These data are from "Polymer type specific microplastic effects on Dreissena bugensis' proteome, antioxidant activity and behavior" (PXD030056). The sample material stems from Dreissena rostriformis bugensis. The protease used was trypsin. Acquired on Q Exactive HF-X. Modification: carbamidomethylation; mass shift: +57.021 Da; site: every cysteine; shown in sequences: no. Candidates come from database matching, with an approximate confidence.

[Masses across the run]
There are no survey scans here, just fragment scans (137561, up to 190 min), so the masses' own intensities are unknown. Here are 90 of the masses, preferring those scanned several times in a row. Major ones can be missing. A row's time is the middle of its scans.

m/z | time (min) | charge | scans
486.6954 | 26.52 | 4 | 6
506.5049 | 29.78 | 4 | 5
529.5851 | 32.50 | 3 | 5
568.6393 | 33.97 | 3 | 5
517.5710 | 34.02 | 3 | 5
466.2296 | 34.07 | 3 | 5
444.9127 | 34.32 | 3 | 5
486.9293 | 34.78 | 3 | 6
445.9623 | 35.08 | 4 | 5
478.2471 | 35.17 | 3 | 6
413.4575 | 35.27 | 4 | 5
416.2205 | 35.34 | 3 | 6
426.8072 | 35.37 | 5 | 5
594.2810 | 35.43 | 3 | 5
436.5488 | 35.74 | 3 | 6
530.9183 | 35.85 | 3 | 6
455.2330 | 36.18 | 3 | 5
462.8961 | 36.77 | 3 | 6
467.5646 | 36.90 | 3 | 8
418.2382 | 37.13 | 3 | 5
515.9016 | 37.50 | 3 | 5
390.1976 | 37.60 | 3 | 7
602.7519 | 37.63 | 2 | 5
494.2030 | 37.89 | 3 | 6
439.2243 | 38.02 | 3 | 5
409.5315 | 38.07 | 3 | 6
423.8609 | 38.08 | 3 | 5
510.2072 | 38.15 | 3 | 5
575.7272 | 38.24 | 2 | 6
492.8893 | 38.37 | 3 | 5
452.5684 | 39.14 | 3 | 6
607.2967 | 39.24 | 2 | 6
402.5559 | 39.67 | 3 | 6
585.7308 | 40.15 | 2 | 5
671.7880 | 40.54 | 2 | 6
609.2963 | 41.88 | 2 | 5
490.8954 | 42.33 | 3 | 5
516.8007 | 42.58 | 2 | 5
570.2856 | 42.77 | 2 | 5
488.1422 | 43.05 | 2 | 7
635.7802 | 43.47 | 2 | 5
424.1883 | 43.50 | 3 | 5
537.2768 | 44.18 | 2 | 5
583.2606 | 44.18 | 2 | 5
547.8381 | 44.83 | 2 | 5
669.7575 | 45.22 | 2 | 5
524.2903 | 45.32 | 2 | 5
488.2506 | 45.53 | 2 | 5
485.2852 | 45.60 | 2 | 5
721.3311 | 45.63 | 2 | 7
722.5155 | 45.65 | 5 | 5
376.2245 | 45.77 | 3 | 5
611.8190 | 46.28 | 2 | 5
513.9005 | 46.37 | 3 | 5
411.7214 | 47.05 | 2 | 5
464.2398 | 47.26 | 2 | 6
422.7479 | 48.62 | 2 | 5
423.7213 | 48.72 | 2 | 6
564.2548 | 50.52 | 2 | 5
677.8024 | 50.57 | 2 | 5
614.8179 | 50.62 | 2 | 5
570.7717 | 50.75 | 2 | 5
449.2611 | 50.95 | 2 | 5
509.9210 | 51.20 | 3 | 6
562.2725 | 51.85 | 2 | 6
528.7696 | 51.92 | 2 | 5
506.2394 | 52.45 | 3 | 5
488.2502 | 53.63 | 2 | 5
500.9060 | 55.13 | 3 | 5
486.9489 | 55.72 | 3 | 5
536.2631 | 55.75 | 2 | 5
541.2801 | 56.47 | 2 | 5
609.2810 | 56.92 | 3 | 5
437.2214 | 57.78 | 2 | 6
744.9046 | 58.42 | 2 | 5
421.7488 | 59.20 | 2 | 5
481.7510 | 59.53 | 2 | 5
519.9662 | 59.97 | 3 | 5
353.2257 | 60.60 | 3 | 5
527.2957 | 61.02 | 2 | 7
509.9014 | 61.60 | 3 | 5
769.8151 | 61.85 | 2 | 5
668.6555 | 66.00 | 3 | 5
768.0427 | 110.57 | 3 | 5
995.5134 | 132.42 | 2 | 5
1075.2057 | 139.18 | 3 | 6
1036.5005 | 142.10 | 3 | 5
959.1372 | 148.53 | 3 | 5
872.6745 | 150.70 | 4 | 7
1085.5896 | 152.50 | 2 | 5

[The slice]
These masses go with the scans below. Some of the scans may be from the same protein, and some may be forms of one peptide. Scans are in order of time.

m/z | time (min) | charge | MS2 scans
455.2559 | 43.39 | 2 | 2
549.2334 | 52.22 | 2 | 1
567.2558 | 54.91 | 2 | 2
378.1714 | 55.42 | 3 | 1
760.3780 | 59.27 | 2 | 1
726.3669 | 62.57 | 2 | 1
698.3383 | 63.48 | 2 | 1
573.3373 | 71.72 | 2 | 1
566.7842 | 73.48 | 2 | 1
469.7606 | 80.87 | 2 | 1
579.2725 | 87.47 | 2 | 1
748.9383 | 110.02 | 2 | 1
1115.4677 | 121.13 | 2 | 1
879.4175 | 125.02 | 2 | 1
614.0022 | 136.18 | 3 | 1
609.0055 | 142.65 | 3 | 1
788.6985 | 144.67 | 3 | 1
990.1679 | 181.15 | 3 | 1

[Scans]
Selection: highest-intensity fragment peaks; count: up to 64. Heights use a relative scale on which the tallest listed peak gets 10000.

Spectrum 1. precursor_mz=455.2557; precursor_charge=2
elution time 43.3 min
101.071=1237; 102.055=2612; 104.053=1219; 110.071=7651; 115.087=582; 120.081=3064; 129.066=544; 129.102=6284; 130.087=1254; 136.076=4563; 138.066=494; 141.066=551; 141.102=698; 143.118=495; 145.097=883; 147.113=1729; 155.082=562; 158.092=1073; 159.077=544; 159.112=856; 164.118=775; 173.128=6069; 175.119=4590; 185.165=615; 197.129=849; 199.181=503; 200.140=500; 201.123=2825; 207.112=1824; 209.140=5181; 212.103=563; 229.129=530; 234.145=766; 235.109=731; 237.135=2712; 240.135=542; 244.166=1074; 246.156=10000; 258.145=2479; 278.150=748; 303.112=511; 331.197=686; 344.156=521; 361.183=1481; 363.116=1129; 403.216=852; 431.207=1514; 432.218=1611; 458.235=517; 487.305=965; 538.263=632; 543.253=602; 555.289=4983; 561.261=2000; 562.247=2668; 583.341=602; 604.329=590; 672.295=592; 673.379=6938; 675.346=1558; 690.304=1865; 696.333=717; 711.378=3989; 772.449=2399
Ranking:
1. HVWLQAR [75%]
Protein: N-acylglucosamine 2-epimerase (DPMN_046884, A0A9D4D8R3, Dreissena polymorpha), if the peptide is right
Assigned peaks:
101.071 immonium Q
110.071 immonium H
158.092 y1-NH3
175.119 y1
209.140 a2
229.129 y2-NH3
237.135 b2
246.156 y2
487.305 y4
673.379 y5
772.449 y6

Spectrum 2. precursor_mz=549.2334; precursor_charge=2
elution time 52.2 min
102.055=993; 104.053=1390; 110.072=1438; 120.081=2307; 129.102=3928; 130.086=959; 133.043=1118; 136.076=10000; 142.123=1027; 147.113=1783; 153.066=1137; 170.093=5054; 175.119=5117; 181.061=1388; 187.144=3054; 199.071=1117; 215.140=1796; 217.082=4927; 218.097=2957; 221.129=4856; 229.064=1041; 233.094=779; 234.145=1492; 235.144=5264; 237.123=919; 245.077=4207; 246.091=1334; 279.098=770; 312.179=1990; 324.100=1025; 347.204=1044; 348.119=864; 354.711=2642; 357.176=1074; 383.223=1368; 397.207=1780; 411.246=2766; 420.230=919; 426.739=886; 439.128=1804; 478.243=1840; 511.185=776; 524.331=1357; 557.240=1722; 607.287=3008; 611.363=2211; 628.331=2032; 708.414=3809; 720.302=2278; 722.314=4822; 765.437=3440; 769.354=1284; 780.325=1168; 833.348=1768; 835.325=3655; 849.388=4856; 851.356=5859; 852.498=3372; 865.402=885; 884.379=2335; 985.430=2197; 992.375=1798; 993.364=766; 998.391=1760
Ranking:
1. VYDYCYSK [99%]
Protein: a variant or close relative of N-acylglucosamine 2-epimerase (DPMN_046884, A0A9D4D8R3, Dreissena polymorpha)
Assigned peaks:
129.102 y1-H2O
130.086 y1-NH3
133.043 immonium C(cam)
136.076 immonium Y
147.113 y1
234.145 y2
235.144 a2
397.207 y3
439.128 internal DYC
557.240 y4
720.302 y5
835.325 y6
998.391 y7
Likely co-fragmented peptide: ITDGYEMAAK (2+, m/z 549.76): b2 215.140, y4 420.230, y7 769.354, y8 884.379, y9 985.430

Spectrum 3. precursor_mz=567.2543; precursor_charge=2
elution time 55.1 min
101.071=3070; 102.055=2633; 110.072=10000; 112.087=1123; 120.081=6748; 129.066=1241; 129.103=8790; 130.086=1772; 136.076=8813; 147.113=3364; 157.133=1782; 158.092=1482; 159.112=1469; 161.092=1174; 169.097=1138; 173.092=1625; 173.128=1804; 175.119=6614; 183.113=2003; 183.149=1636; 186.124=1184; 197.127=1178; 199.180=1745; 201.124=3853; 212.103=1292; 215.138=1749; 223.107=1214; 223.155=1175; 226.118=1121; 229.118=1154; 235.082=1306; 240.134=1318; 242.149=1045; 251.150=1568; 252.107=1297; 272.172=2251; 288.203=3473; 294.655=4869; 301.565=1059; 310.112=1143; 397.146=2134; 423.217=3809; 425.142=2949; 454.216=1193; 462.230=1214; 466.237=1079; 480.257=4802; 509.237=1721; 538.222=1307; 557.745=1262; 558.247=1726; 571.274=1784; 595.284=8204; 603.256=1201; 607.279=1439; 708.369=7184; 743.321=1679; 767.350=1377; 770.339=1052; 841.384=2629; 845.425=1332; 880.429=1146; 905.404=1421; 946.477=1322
Ranking:
1. DGDHLDSFAR via the M+1 peak [99%]
Protein: a variant or close relative of N-acylglucosamine 2-epimerase (DPMN_046884, A0A9D4D8R3, Dreissena polymorpha)
Assigned peaks:
110.072 immonium H
112.087 immonium R-NH3
120.081 immonium F
158.092 y1-NH3
175.119 y1
310.112 internal GDH
397.146 a4
423.217 y7^2
425.142 b4
480.257 y4
509.237 y9^2
538.222 b5
557.745 prec-H2O^2
558.247 prec-NH3^2
595.284 y5
708.369 y6
845.425 y7

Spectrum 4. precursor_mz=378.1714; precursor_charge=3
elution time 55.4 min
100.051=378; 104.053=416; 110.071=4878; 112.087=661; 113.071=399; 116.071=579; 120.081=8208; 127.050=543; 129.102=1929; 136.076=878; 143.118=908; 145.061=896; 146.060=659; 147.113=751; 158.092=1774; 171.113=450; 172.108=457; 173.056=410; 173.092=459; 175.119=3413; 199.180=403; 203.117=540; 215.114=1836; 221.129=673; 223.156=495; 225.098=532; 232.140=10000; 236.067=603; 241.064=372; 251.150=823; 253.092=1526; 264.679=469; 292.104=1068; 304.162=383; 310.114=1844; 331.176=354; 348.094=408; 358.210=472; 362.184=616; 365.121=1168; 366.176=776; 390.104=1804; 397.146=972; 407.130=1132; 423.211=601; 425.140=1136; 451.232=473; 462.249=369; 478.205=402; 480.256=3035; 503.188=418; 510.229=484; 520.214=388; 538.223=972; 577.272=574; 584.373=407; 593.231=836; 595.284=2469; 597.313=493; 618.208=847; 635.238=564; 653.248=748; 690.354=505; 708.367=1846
Ranking:
1. DGDHLDSFAR [99%]
Protein: a variant or close relative of N-acylglucosamine 2-epimerase (DPMN_046884, A0A9D4D8R3, Dreissena polymorpha)
Assigned peaks:
110.071 immonium H
112.087 immonium R-NH3
120.081 immonium F
145.061 a2
158.092 y1-NH3
173.056 b2
175.119 y1
223.156 internal HL-CO
225.098 internal DH-CO
251.150 internal HL
253.092 internal DH
310.114 internal GDH
366.176 internal DHL
397.146 a4
407.130 b4-H2O
425.140 b4
462.249 y4-H2O
480.256 y4
510.229 a5
520.214 b5-H2O
538.223 b5
577.272 y5-H2O
595.284 y5
635.238 b6-H2O
653.248 b6
690.354 y6-H2O
708.367 y6

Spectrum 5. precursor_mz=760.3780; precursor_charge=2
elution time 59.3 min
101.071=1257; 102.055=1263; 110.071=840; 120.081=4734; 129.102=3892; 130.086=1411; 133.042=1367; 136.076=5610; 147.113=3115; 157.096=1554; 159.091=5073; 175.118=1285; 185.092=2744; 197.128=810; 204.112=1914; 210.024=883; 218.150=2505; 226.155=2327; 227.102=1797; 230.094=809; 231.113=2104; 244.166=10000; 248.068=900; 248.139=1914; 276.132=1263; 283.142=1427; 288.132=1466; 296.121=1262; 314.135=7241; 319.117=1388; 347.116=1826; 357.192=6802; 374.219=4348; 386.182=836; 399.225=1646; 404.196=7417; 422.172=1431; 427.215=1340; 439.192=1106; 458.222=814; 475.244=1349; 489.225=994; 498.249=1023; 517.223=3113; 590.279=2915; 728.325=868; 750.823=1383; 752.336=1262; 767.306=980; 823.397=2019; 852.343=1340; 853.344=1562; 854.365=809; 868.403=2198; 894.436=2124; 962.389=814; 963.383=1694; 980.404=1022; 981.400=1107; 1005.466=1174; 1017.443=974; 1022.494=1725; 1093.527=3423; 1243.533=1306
Ranking:
1. SPEIAQAANYQEAK [90%]
Protein: Uncharacterized protein (DPMN_010597, A0A9D4N2K2, Dreissena polymorpha)
Assigned peaks:
101.071 immonium Q
102.055 immonium E
129.102 y1-H2O
130.086 y1-NH3
136.076 immonium Y
147.113 y1
157.096 a2
185.092 b2
218.150 y2
296.121 b3-H2O
314.135 b3
399.225 a4
427.215 b4
458.222 y4-NH3
475.244 y4
498.249 b5
823.397 y7
894.436 y8
1005.466 y9-NH3
1022.494 y9
1093.527 y10

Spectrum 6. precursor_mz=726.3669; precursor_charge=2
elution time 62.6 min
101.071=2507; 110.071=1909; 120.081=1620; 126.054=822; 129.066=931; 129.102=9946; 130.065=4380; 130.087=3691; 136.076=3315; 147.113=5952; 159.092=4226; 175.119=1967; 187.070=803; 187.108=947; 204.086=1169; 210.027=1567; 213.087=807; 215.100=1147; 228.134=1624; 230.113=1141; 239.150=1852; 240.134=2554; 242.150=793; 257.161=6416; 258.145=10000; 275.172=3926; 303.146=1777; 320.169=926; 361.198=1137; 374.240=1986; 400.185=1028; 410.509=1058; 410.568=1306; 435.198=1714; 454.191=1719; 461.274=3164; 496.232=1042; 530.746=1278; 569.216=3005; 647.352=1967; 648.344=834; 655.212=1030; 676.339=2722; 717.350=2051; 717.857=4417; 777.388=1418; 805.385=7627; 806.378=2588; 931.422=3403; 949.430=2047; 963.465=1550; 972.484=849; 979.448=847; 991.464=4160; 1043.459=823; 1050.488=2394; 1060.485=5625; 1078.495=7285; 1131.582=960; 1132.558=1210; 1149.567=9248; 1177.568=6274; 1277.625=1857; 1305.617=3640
Ranking:
1. YRDIQEWSVQK [99%]
Protein: N-acylglucosamine 2-epimerase (DPMN_046884, A0A9D4D8R3, Dreissena polymorpha)
Assigned peaks:
101.071 immonium Q
129.102 y1-H2O
130.087 y1-NH3
136.076 immonium Y
147.113 y1
159.092 immonium W
187.108 internal SV
228.134 internal VQ
242.150 internal IQ
257.161 y2-H2O
258.145 y2-NH3
275.172 y2
303.146 b2-NH3
320.169 b2
374.240 y3
435.198 b3
461.274 y4
496.232 b7^2
530.746 b8-H2O^2
647.352 y5
648.344 a5
676.339 b5
717.857 prec-NH3^2
777.388 a6
805.385 b6
963.465 a7
991.464 b7
1060.485 b8-H2O
1078.495 b8
1132.558 y9
1149.567 a9
1177.568 b9
1277.625 a10
1305.617 b10

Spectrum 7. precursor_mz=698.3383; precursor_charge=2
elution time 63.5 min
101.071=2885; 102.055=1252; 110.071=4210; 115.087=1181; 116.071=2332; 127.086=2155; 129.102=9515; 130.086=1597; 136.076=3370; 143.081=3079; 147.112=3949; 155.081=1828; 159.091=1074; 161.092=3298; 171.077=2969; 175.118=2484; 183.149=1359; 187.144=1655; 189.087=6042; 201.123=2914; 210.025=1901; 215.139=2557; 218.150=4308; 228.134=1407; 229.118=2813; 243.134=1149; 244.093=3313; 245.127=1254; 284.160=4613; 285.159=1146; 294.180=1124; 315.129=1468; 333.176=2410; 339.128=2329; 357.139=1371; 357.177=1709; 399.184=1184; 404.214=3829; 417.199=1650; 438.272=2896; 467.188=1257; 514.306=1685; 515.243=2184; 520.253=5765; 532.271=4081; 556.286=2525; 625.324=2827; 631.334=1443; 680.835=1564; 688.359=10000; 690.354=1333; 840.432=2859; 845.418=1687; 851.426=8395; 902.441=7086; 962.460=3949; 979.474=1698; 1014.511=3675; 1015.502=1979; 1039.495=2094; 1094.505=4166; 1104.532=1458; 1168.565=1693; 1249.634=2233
Ranking:
1. STLDQYGVQADAK [99%]
Protein: Kindlin-2 N-terminal domain-containing protein (DPMN_096116, A0A9D4LAJ9, Dreissena polymorpha)
Assigned peaks:
101.071 immonium Q
129.102 y1-H2O
130.086 y1-NH3
136.076 immonium Y
147.112 y1
161.092 a2
171.077 b2-H2O
187.144 internal TL-CO
189.087 b2
201.123 y2-NH3
215.139 internal TL
218.150 y2
228.134 internal VQ
229.118 internal LD
244.093 internal DQ
284.160 b3-H2O
315.129 internal QAD
333.176 y3
357.177 internal LDQ
399.184 b4-H2O
404.214 y4
417.199 b4
515.243 y5-NH3
532.271 y5
631.334 y6
688.359 y7
851.426 y8
962.460 y9-NH3
979.474 y9
1094.505 y10

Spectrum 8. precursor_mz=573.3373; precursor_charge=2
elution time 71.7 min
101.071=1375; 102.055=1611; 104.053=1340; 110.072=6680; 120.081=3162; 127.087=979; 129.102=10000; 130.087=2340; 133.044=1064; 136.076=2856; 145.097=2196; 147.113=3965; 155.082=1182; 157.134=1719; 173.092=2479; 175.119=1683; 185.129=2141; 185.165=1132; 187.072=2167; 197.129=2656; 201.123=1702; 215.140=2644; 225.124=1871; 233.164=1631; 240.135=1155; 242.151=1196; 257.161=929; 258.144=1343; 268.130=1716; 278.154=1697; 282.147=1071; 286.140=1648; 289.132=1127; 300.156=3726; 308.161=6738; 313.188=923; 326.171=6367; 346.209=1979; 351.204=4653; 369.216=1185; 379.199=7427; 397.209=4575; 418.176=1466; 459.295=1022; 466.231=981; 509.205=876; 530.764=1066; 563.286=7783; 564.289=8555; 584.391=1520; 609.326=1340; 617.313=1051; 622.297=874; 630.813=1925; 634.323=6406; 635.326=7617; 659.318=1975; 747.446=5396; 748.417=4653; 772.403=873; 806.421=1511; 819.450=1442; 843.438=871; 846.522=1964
Ranking:
1. DALVYLARPK [80%]
Protein: Kindlin-2 N-terminal domain-containing protein (DPMN_096116, A0A9D4LAJ9, Dreissena polymorpha), if the peptide is right
Assigned peaks:
129.102 y1-H2O
130.087 y1-NH3
136.076 immonium Y
147.113 y1
187.072 b2
282.147 b3-H2O
300.156 b3
584.391 y5
747.446 y6
846.522 y7

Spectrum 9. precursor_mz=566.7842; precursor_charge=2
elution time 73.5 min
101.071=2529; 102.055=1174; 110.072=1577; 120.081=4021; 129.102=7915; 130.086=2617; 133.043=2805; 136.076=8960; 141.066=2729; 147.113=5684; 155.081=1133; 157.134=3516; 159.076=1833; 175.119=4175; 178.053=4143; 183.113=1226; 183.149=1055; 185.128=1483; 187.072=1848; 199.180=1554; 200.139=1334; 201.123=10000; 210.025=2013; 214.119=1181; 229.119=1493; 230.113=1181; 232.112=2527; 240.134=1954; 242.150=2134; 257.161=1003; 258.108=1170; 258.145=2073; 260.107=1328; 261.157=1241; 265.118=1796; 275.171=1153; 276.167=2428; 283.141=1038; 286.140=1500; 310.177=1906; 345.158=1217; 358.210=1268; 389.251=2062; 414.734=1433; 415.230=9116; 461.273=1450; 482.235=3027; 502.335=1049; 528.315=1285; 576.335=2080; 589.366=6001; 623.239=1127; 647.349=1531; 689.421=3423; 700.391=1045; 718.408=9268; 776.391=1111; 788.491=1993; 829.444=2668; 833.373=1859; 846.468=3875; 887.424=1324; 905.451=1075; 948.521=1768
Compared with scan 6, this peptide measures about 319.17 Da lighter. Shared peaks include that scan's y1, y2, y4 and y5.
Ranking:
1. DIQEWSVQK [95%]
Protein: N-acylglucosamine 2-epimerase (DPMN_046884, A0A9D4D8R3, Dreissena polymorpha)
Assigned peaks:
101.071 immonium Q
102.055 immonium E
129.102 y1-H2O
130.086 y1-NH3
147.113 y1
201.123 a2
229.119 b2
257.161 y2-H2O
258.145 y2-NH3
275.171 y2
461.273 y4
647.349 y5
776.391 y6
887.424 y7-NH3

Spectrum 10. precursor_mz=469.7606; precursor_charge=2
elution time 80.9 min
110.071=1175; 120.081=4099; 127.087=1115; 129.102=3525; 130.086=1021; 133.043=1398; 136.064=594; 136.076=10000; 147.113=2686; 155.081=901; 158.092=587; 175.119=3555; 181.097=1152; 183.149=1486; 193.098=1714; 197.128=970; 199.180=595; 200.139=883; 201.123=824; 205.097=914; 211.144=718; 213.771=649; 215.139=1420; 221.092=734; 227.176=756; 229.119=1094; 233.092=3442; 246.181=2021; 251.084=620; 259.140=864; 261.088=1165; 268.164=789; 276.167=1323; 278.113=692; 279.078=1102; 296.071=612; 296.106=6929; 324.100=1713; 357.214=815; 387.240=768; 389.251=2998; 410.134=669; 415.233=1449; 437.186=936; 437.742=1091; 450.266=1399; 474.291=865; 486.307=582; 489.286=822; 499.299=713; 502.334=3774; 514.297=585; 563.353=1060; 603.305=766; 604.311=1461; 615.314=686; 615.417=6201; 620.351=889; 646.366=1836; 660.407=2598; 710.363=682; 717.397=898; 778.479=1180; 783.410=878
Ranking:
1. CYLILTR [99%]
Protein: N-acylglucosamine 2-epimerase (DPMN_046884, A0A9D4D8R3, Dreissena polymorpha)
Assigned peaks:
133.043 a1
136.076 immonium Y
158.092 y1-NH3
175.119 y1
197.128 internal LT-H2O
199.180 internal LI-CO
215.139 internal LT
227.176 internal LI
259.140 y2-NH3
276.167 y2
296.106 a2
324.100 b2
389.251 y3
437.186 b3
502.334 y4
615.417 y5
778.479 y6

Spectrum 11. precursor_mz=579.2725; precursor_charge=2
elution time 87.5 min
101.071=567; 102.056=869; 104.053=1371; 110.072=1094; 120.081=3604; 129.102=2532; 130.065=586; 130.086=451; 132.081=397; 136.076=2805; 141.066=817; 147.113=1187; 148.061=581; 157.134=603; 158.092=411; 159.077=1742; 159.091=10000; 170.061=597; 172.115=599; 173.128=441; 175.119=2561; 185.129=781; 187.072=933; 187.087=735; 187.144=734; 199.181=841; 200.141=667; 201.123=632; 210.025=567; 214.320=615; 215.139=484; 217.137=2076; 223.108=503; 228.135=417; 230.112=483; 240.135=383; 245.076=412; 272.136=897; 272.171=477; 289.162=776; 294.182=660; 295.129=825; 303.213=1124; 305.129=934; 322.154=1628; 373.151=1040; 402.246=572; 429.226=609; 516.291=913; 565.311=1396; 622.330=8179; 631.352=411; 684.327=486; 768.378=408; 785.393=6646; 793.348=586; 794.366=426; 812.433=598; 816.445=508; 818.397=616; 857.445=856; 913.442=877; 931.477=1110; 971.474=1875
Ranking:
1. GEWYGYLNR [99%]
Protein: N-acylglucosamine 2-epimerase (DPMN_046884, A0A9D4D8R3, Dreissena polymorpha)
Assigned peaks:
102.056 immonium E
136.076 immonium Y
158.092 y1-NH3
159.077 a2
159.091 immonium W
175.119 y1
187.072 b2
200.141 internal LN-CO
228.135 internal LN
272.136 y2-NH3
289.162 y2
373.151 b3
402.246 y3
565.311 y4
622.330 y5
785.393 y6
971.474 y7

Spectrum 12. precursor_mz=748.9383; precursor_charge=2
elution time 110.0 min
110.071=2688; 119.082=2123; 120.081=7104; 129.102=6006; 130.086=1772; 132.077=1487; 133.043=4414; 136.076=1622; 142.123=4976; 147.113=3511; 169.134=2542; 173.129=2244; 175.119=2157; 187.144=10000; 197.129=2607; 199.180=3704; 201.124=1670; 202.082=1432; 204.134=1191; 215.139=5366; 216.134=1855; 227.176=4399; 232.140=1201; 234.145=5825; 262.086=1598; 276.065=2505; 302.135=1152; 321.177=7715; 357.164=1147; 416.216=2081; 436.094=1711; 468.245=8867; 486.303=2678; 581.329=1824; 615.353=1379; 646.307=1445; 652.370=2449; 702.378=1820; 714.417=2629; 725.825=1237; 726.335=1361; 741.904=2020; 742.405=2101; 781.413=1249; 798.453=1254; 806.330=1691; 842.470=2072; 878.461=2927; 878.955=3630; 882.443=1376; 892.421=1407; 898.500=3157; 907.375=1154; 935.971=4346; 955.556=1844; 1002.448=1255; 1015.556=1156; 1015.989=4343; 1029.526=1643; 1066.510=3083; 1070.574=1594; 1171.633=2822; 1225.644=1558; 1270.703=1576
Ranking:
1. ILVTDLQVEPTLR [99%]
Protein: Kindlin-2 N-terminal domain-containing protein (DPMN_096116, A0A9D4LAJ9, Dreissena polymorpha)
Assigned peaks:
175.119 y1
199.180 a2
227.176 b2
486.303 y4
615.353 y5
714.417 y6
842.470 y7
955.556 y8
1070.574 y9
1171.633 y10
1270.703 y11

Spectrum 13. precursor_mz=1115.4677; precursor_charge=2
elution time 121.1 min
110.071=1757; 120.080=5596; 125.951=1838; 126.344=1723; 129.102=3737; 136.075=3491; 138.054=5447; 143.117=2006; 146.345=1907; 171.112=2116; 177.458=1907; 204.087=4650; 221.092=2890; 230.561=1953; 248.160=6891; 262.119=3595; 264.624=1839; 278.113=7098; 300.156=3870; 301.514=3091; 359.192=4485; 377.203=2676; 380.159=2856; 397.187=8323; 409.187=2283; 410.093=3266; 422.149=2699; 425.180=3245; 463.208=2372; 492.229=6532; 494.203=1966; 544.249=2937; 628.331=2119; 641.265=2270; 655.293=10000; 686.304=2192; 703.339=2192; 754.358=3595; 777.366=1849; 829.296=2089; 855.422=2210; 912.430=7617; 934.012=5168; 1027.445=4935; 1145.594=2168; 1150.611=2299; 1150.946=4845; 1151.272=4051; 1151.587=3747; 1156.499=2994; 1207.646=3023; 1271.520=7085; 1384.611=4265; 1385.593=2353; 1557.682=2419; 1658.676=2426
Ranking:
1. YGGFFNCIDEDGTVYDETK [99%]
Protein: N-acylglucosamine 2-epimerase (DPMN_046884, A0A9D4D8R3, Dreissena polymorpha)
Assigned peaks:
120.080 immonium F
129.102 y1-H2O
136.075 immonium Y
221.092 b2
248.160 y2
262.119 internal FN
278.113 b3
359.192 y3-H2O
377.203 y3
397.187 a4
409.187 internal FFN
422.149 internal FNC
425.180 b4
492.229 y4
655.293 y5
754.358 y6
829.296 b7-NH3
912.430 y8
1027.445 y9
1156.499 y10
1271.520 y11
1384.611 y12
1658.676 y14

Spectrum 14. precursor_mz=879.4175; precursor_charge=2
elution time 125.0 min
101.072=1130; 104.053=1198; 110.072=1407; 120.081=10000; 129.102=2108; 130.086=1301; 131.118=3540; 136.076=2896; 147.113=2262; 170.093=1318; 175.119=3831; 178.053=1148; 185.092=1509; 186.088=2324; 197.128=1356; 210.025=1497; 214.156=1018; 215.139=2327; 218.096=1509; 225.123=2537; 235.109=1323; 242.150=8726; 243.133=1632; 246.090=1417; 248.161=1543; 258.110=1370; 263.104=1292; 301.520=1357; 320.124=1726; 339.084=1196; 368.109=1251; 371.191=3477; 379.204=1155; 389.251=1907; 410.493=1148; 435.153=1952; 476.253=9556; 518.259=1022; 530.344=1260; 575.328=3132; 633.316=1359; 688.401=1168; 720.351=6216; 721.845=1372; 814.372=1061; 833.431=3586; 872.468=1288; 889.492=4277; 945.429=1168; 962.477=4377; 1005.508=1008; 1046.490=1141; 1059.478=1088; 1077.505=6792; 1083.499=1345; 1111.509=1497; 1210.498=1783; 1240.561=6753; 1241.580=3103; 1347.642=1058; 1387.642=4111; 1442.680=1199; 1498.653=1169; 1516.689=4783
Ranking:
1. LQEFYDEISEDLTR [99%]
Protein: N-acylglucosamine 2-epimerase (DPMN_046884, A0A9D4D8R3, Dreissena polymorpha)
Assigned peaks:
101.072 immonium Q
120.081 immonium F
136.076 immonium Y
175.119 y1
197.128 internal LT-H2O
214.156 a2
215.139 internal LT
225.123 b2-NH3
242.150 b2
243.133 internal EI
258.110 internal QE
371.191 b3
389.251 y3
518.259 b4
633.316 y5
720.351 y6
814.372 y13-NH3^2
833.431 y7
962.477 y8
1059.478 y9-H2O
1077.505 y9
1240.561 y10
1387.642 y11
1498.653 y12-H2O
1516.689 y12

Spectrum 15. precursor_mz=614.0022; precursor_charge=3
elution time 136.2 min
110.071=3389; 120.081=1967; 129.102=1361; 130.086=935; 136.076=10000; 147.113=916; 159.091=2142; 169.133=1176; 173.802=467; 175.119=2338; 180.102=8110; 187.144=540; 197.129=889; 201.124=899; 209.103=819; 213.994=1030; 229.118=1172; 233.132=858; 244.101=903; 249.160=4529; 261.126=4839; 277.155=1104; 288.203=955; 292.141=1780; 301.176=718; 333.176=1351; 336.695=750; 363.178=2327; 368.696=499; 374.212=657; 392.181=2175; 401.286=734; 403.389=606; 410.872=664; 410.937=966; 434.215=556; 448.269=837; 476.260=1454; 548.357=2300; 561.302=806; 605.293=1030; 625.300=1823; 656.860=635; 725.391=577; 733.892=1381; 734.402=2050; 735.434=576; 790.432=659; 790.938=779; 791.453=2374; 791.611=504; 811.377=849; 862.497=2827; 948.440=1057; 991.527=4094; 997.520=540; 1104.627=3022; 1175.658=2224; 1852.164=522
Ranking:
1. LM[+15.9949]IPGHAIEAGWFLLR [99%]
Protein: N-acylglucosamine 2-epimerase (DPMN_046884, A0A9D4D8R3, Dreissena polymorpha)
Assigned peaks:
110.071 immonium H
120.081 immonium F
159.091 immonium W
175.119 y1
197.129 b2-CH4SO
209.103 internal HA
233.132 a2
261.126 b2
288.203 y2
292.141 internal PGH
333.176 b6^2
363.178 internal PGHA
368.696 b7^2
374.212 b3
401.286 y3
476.260 internal PGHAI
548.357 y4
656.860 y11^2
725.391 y13-NH3^2
733.892 y13^2
790.432 y14^2
790.938 y14^2 13C
791.453 y6
862.497 y7
991.527 y8
1104.627 y9
1175.658 y10

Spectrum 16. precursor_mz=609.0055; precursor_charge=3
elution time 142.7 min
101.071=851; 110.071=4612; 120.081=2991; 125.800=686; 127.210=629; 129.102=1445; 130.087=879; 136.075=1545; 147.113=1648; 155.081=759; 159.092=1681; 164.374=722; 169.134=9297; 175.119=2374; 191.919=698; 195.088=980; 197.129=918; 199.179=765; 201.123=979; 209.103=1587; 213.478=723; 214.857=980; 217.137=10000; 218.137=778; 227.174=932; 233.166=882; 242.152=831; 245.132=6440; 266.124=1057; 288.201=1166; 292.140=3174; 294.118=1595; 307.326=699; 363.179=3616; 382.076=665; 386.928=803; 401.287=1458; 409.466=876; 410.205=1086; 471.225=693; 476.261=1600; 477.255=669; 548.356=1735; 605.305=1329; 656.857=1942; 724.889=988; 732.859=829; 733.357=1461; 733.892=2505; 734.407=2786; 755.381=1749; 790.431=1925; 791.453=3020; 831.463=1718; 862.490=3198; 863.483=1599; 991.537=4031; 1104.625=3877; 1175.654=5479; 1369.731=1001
Ranking:
1. LMIPGHAIEAGWFLLR via the M+1 peak [99%]
Protein: N-acylglucosamine 2-epimerase (DPMN_046884, A0A9D4D8R3, Dreissena polymorpha)
Assigned peaks:
110.071 immonium H
120.081 immonium F
155.081 internal PG
159.092 immonium W
175.119 y1
195.088 internal GH
199.179 internal LL-CO
209.103 internal HA
217.137 a2
227.174 internal LL
245.132 b2
266.124 internal GHA
288.201 y2
292.140 internal PGH
363.179 internal PGHA
401.287 y3
476.261 internal PGHAI
548.356 y4
605.305 internal PGHAIE
656.857 y11^2
724.889 y13-H2O^2
733.892 y13^2
790.431 y14^2
791.453 y6
862.490 y7
991.537 y8
1104.625 y9
1175.654 y10
1369.731 y12

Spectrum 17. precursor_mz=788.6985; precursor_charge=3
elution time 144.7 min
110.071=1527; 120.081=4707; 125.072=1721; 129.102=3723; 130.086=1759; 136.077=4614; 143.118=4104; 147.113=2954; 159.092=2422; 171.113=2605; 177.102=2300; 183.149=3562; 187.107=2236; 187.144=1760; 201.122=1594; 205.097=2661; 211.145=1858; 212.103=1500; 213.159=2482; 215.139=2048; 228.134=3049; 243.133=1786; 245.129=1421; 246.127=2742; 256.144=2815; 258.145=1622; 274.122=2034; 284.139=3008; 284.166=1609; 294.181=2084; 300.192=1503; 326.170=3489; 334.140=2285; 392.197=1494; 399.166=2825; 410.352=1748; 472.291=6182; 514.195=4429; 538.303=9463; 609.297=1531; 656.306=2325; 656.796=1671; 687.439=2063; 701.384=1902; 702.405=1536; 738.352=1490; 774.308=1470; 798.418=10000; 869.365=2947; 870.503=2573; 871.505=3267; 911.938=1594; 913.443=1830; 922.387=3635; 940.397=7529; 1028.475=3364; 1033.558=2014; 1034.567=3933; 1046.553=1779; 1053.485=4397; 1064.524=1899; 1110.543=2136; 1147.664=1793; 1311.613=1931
Ranking: unidentified

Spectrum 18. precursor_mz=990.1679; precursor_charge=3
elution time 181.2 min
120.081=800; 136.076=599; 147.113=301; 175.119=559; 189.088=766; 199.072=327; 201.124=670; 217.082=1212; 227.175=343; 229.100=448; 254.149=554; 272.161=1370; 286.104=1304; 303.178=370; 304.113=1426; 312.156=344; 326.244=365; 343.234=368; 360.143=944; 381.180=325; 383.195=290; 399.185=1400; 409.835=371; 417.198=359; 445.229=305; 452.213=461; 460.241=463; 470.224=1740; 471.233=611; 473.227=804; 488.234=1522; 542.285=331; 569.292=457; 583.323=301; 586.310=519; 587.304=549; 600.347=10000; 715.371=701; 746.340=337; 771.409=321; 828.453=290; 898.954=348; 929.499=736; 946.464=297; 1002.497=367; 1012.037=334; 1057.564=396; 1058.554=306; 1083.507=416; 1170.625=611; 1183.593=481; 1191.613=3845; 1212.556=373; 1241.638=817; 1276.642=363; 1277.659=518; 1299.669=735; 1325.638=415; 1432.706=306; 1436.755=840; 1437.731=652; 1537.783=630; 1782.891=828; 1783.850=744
Ranking:
1. SESLAVPMMLLCVTHELQTLDPSLGAR [99%]
Protein: N-acylglucosamine 2-epimerase (DPMN_046884, A0A9D4D8R3, Dreissena polymorpha)
Assigned peaks:
175.119 y1
189.088 a2
199.072 b2-H2O
201.124 internal SL
217.082 b2
227.175 internal LL
229.100 internal PM
254.149 internal SLA-H2O
272.161 internal SLA
286.104 b3-H2O
303.178 y3
304.113 b3
360.143 internal PMM
399.185 b4-H2O
417.198 b4
460.241 a5
470.224 b5-H2O
473.227 internal PMML
488.234 b5
569.292 b6-H2O
583.323 y6-NH3
586.310 internal PMMLL
587.304 b6
600.347 y6
715.371 y7
746.340 internal PMMLLC
828.453 y8
898.954 y16^2
929.499 y9
1012.037 y18^2
1057.564 y10
1191.613 y21^2
1276.642 y23^2
1299.669 y12
1432.706 y26-NH3^2
1436.755 y13
1537.783 y14

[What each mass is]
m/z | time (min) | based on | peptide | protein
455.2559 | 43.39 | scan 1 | HVWLQAR (uncertain) | N-acylglucosamine 2-epimerase (A0A9D4D8R3), if the peptide is right
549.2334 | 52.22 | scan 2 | VYDYCYSK | a variant or close relative of N-acylglucosamine 2-epimerase (A0A9D4D8R3)
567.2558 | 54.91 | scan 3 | DGDHLDSFAR via the M+1 peak | a variant or close relative of N-acylglucosamine 2-epimerase (A0A9D4D8R3)
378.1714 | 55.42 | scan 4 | DGDHLDSFAR | a variant or close relative of N-acylglucosamine 2-epimerase (A0A9D4D8R3)
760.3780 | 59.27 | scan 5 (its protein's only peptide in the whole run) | SPEIAQAANYQEAK | Uncharacterized protein (A0A9D4N2K2) (rests on one peptide)
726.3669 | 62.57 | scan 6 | YRDIQEWSVQK | N-acylglucosamine 2-epimerase (A0A9D4D8R3)
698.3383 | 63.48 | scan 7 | STLDQYGVQADAK | Kindlin-2 N-terminal domain-containing protein (A0A9D4LAJ9)
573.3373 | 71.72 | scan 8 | DALVYLARPK (uncertain) | Kindlin-2 N-terminal domain-containing protein (A0A9D4LAJ9), if the peptide is right
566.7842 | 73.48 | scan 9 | DIQEWSVQK | N-acylglucosamine 2-epimerase (A0A9D4D8R3)
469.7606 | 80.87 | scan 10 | CYLILTR | N-acylglucosamine 2-epimerase (A0A9D4D8R3)
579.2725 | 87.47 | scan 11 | GEWYGYLNR | N-acylglucosamine 2-epimerase (A0A9D4D8R3)
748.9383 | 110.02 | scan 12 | ILVTDLQVEPTLR | Kindlin-2 N-terminal domain-containing protein (A0A9D4LAJ9)
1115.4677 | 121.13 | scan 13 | YGGFFNCIDEDGTVYDETK | N-acylglucosamine 2-epimerase (A0A9D4D8R3)
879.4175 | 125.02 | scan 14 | LQEFYDEISEDLTR | N-acylglucosamine 2-epimerase (A0A9D4D8R3)
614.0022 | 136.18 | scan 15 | LM[+15.9949]IPGHAIEAGWFLLR | N-acylglucosamine 2-epimerase (A0A9D4D8R3)
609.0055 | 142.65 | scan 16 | LMIPGHAIEAGWFLLR via the M+1 peak | N-acylglucosamine 2-epimerase (A0A9D4D8R3)
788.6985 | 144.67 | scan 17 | no label | -
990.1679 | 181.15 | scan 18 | SESLAVPMMLLCVTHELQTLDPSLGAR | N-acylglucosamine 2-epimerase (A0A9D4D8R3)

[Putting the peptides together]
- Scans 2, 3, 4, 6, 9, 10, 11, 13, 14, 15, 16 and 18: 10 peptides of N-acylglucosamine 2-epimerase (DPMN_046884, A0A9D4D8R3, Dreissena polymorpha) or of its close relatives. Scan 1 may belong here too.
- Scans 7 and 12: 2 peptides of Kindlin-2 N-terminal domain-containing protein (DPMN_096116, A0A9D4LAJ9, Dreissena polymorpha). These scans cover residues 18-30 and 73-85 of its 336 residues. Scan 8 may belong here too.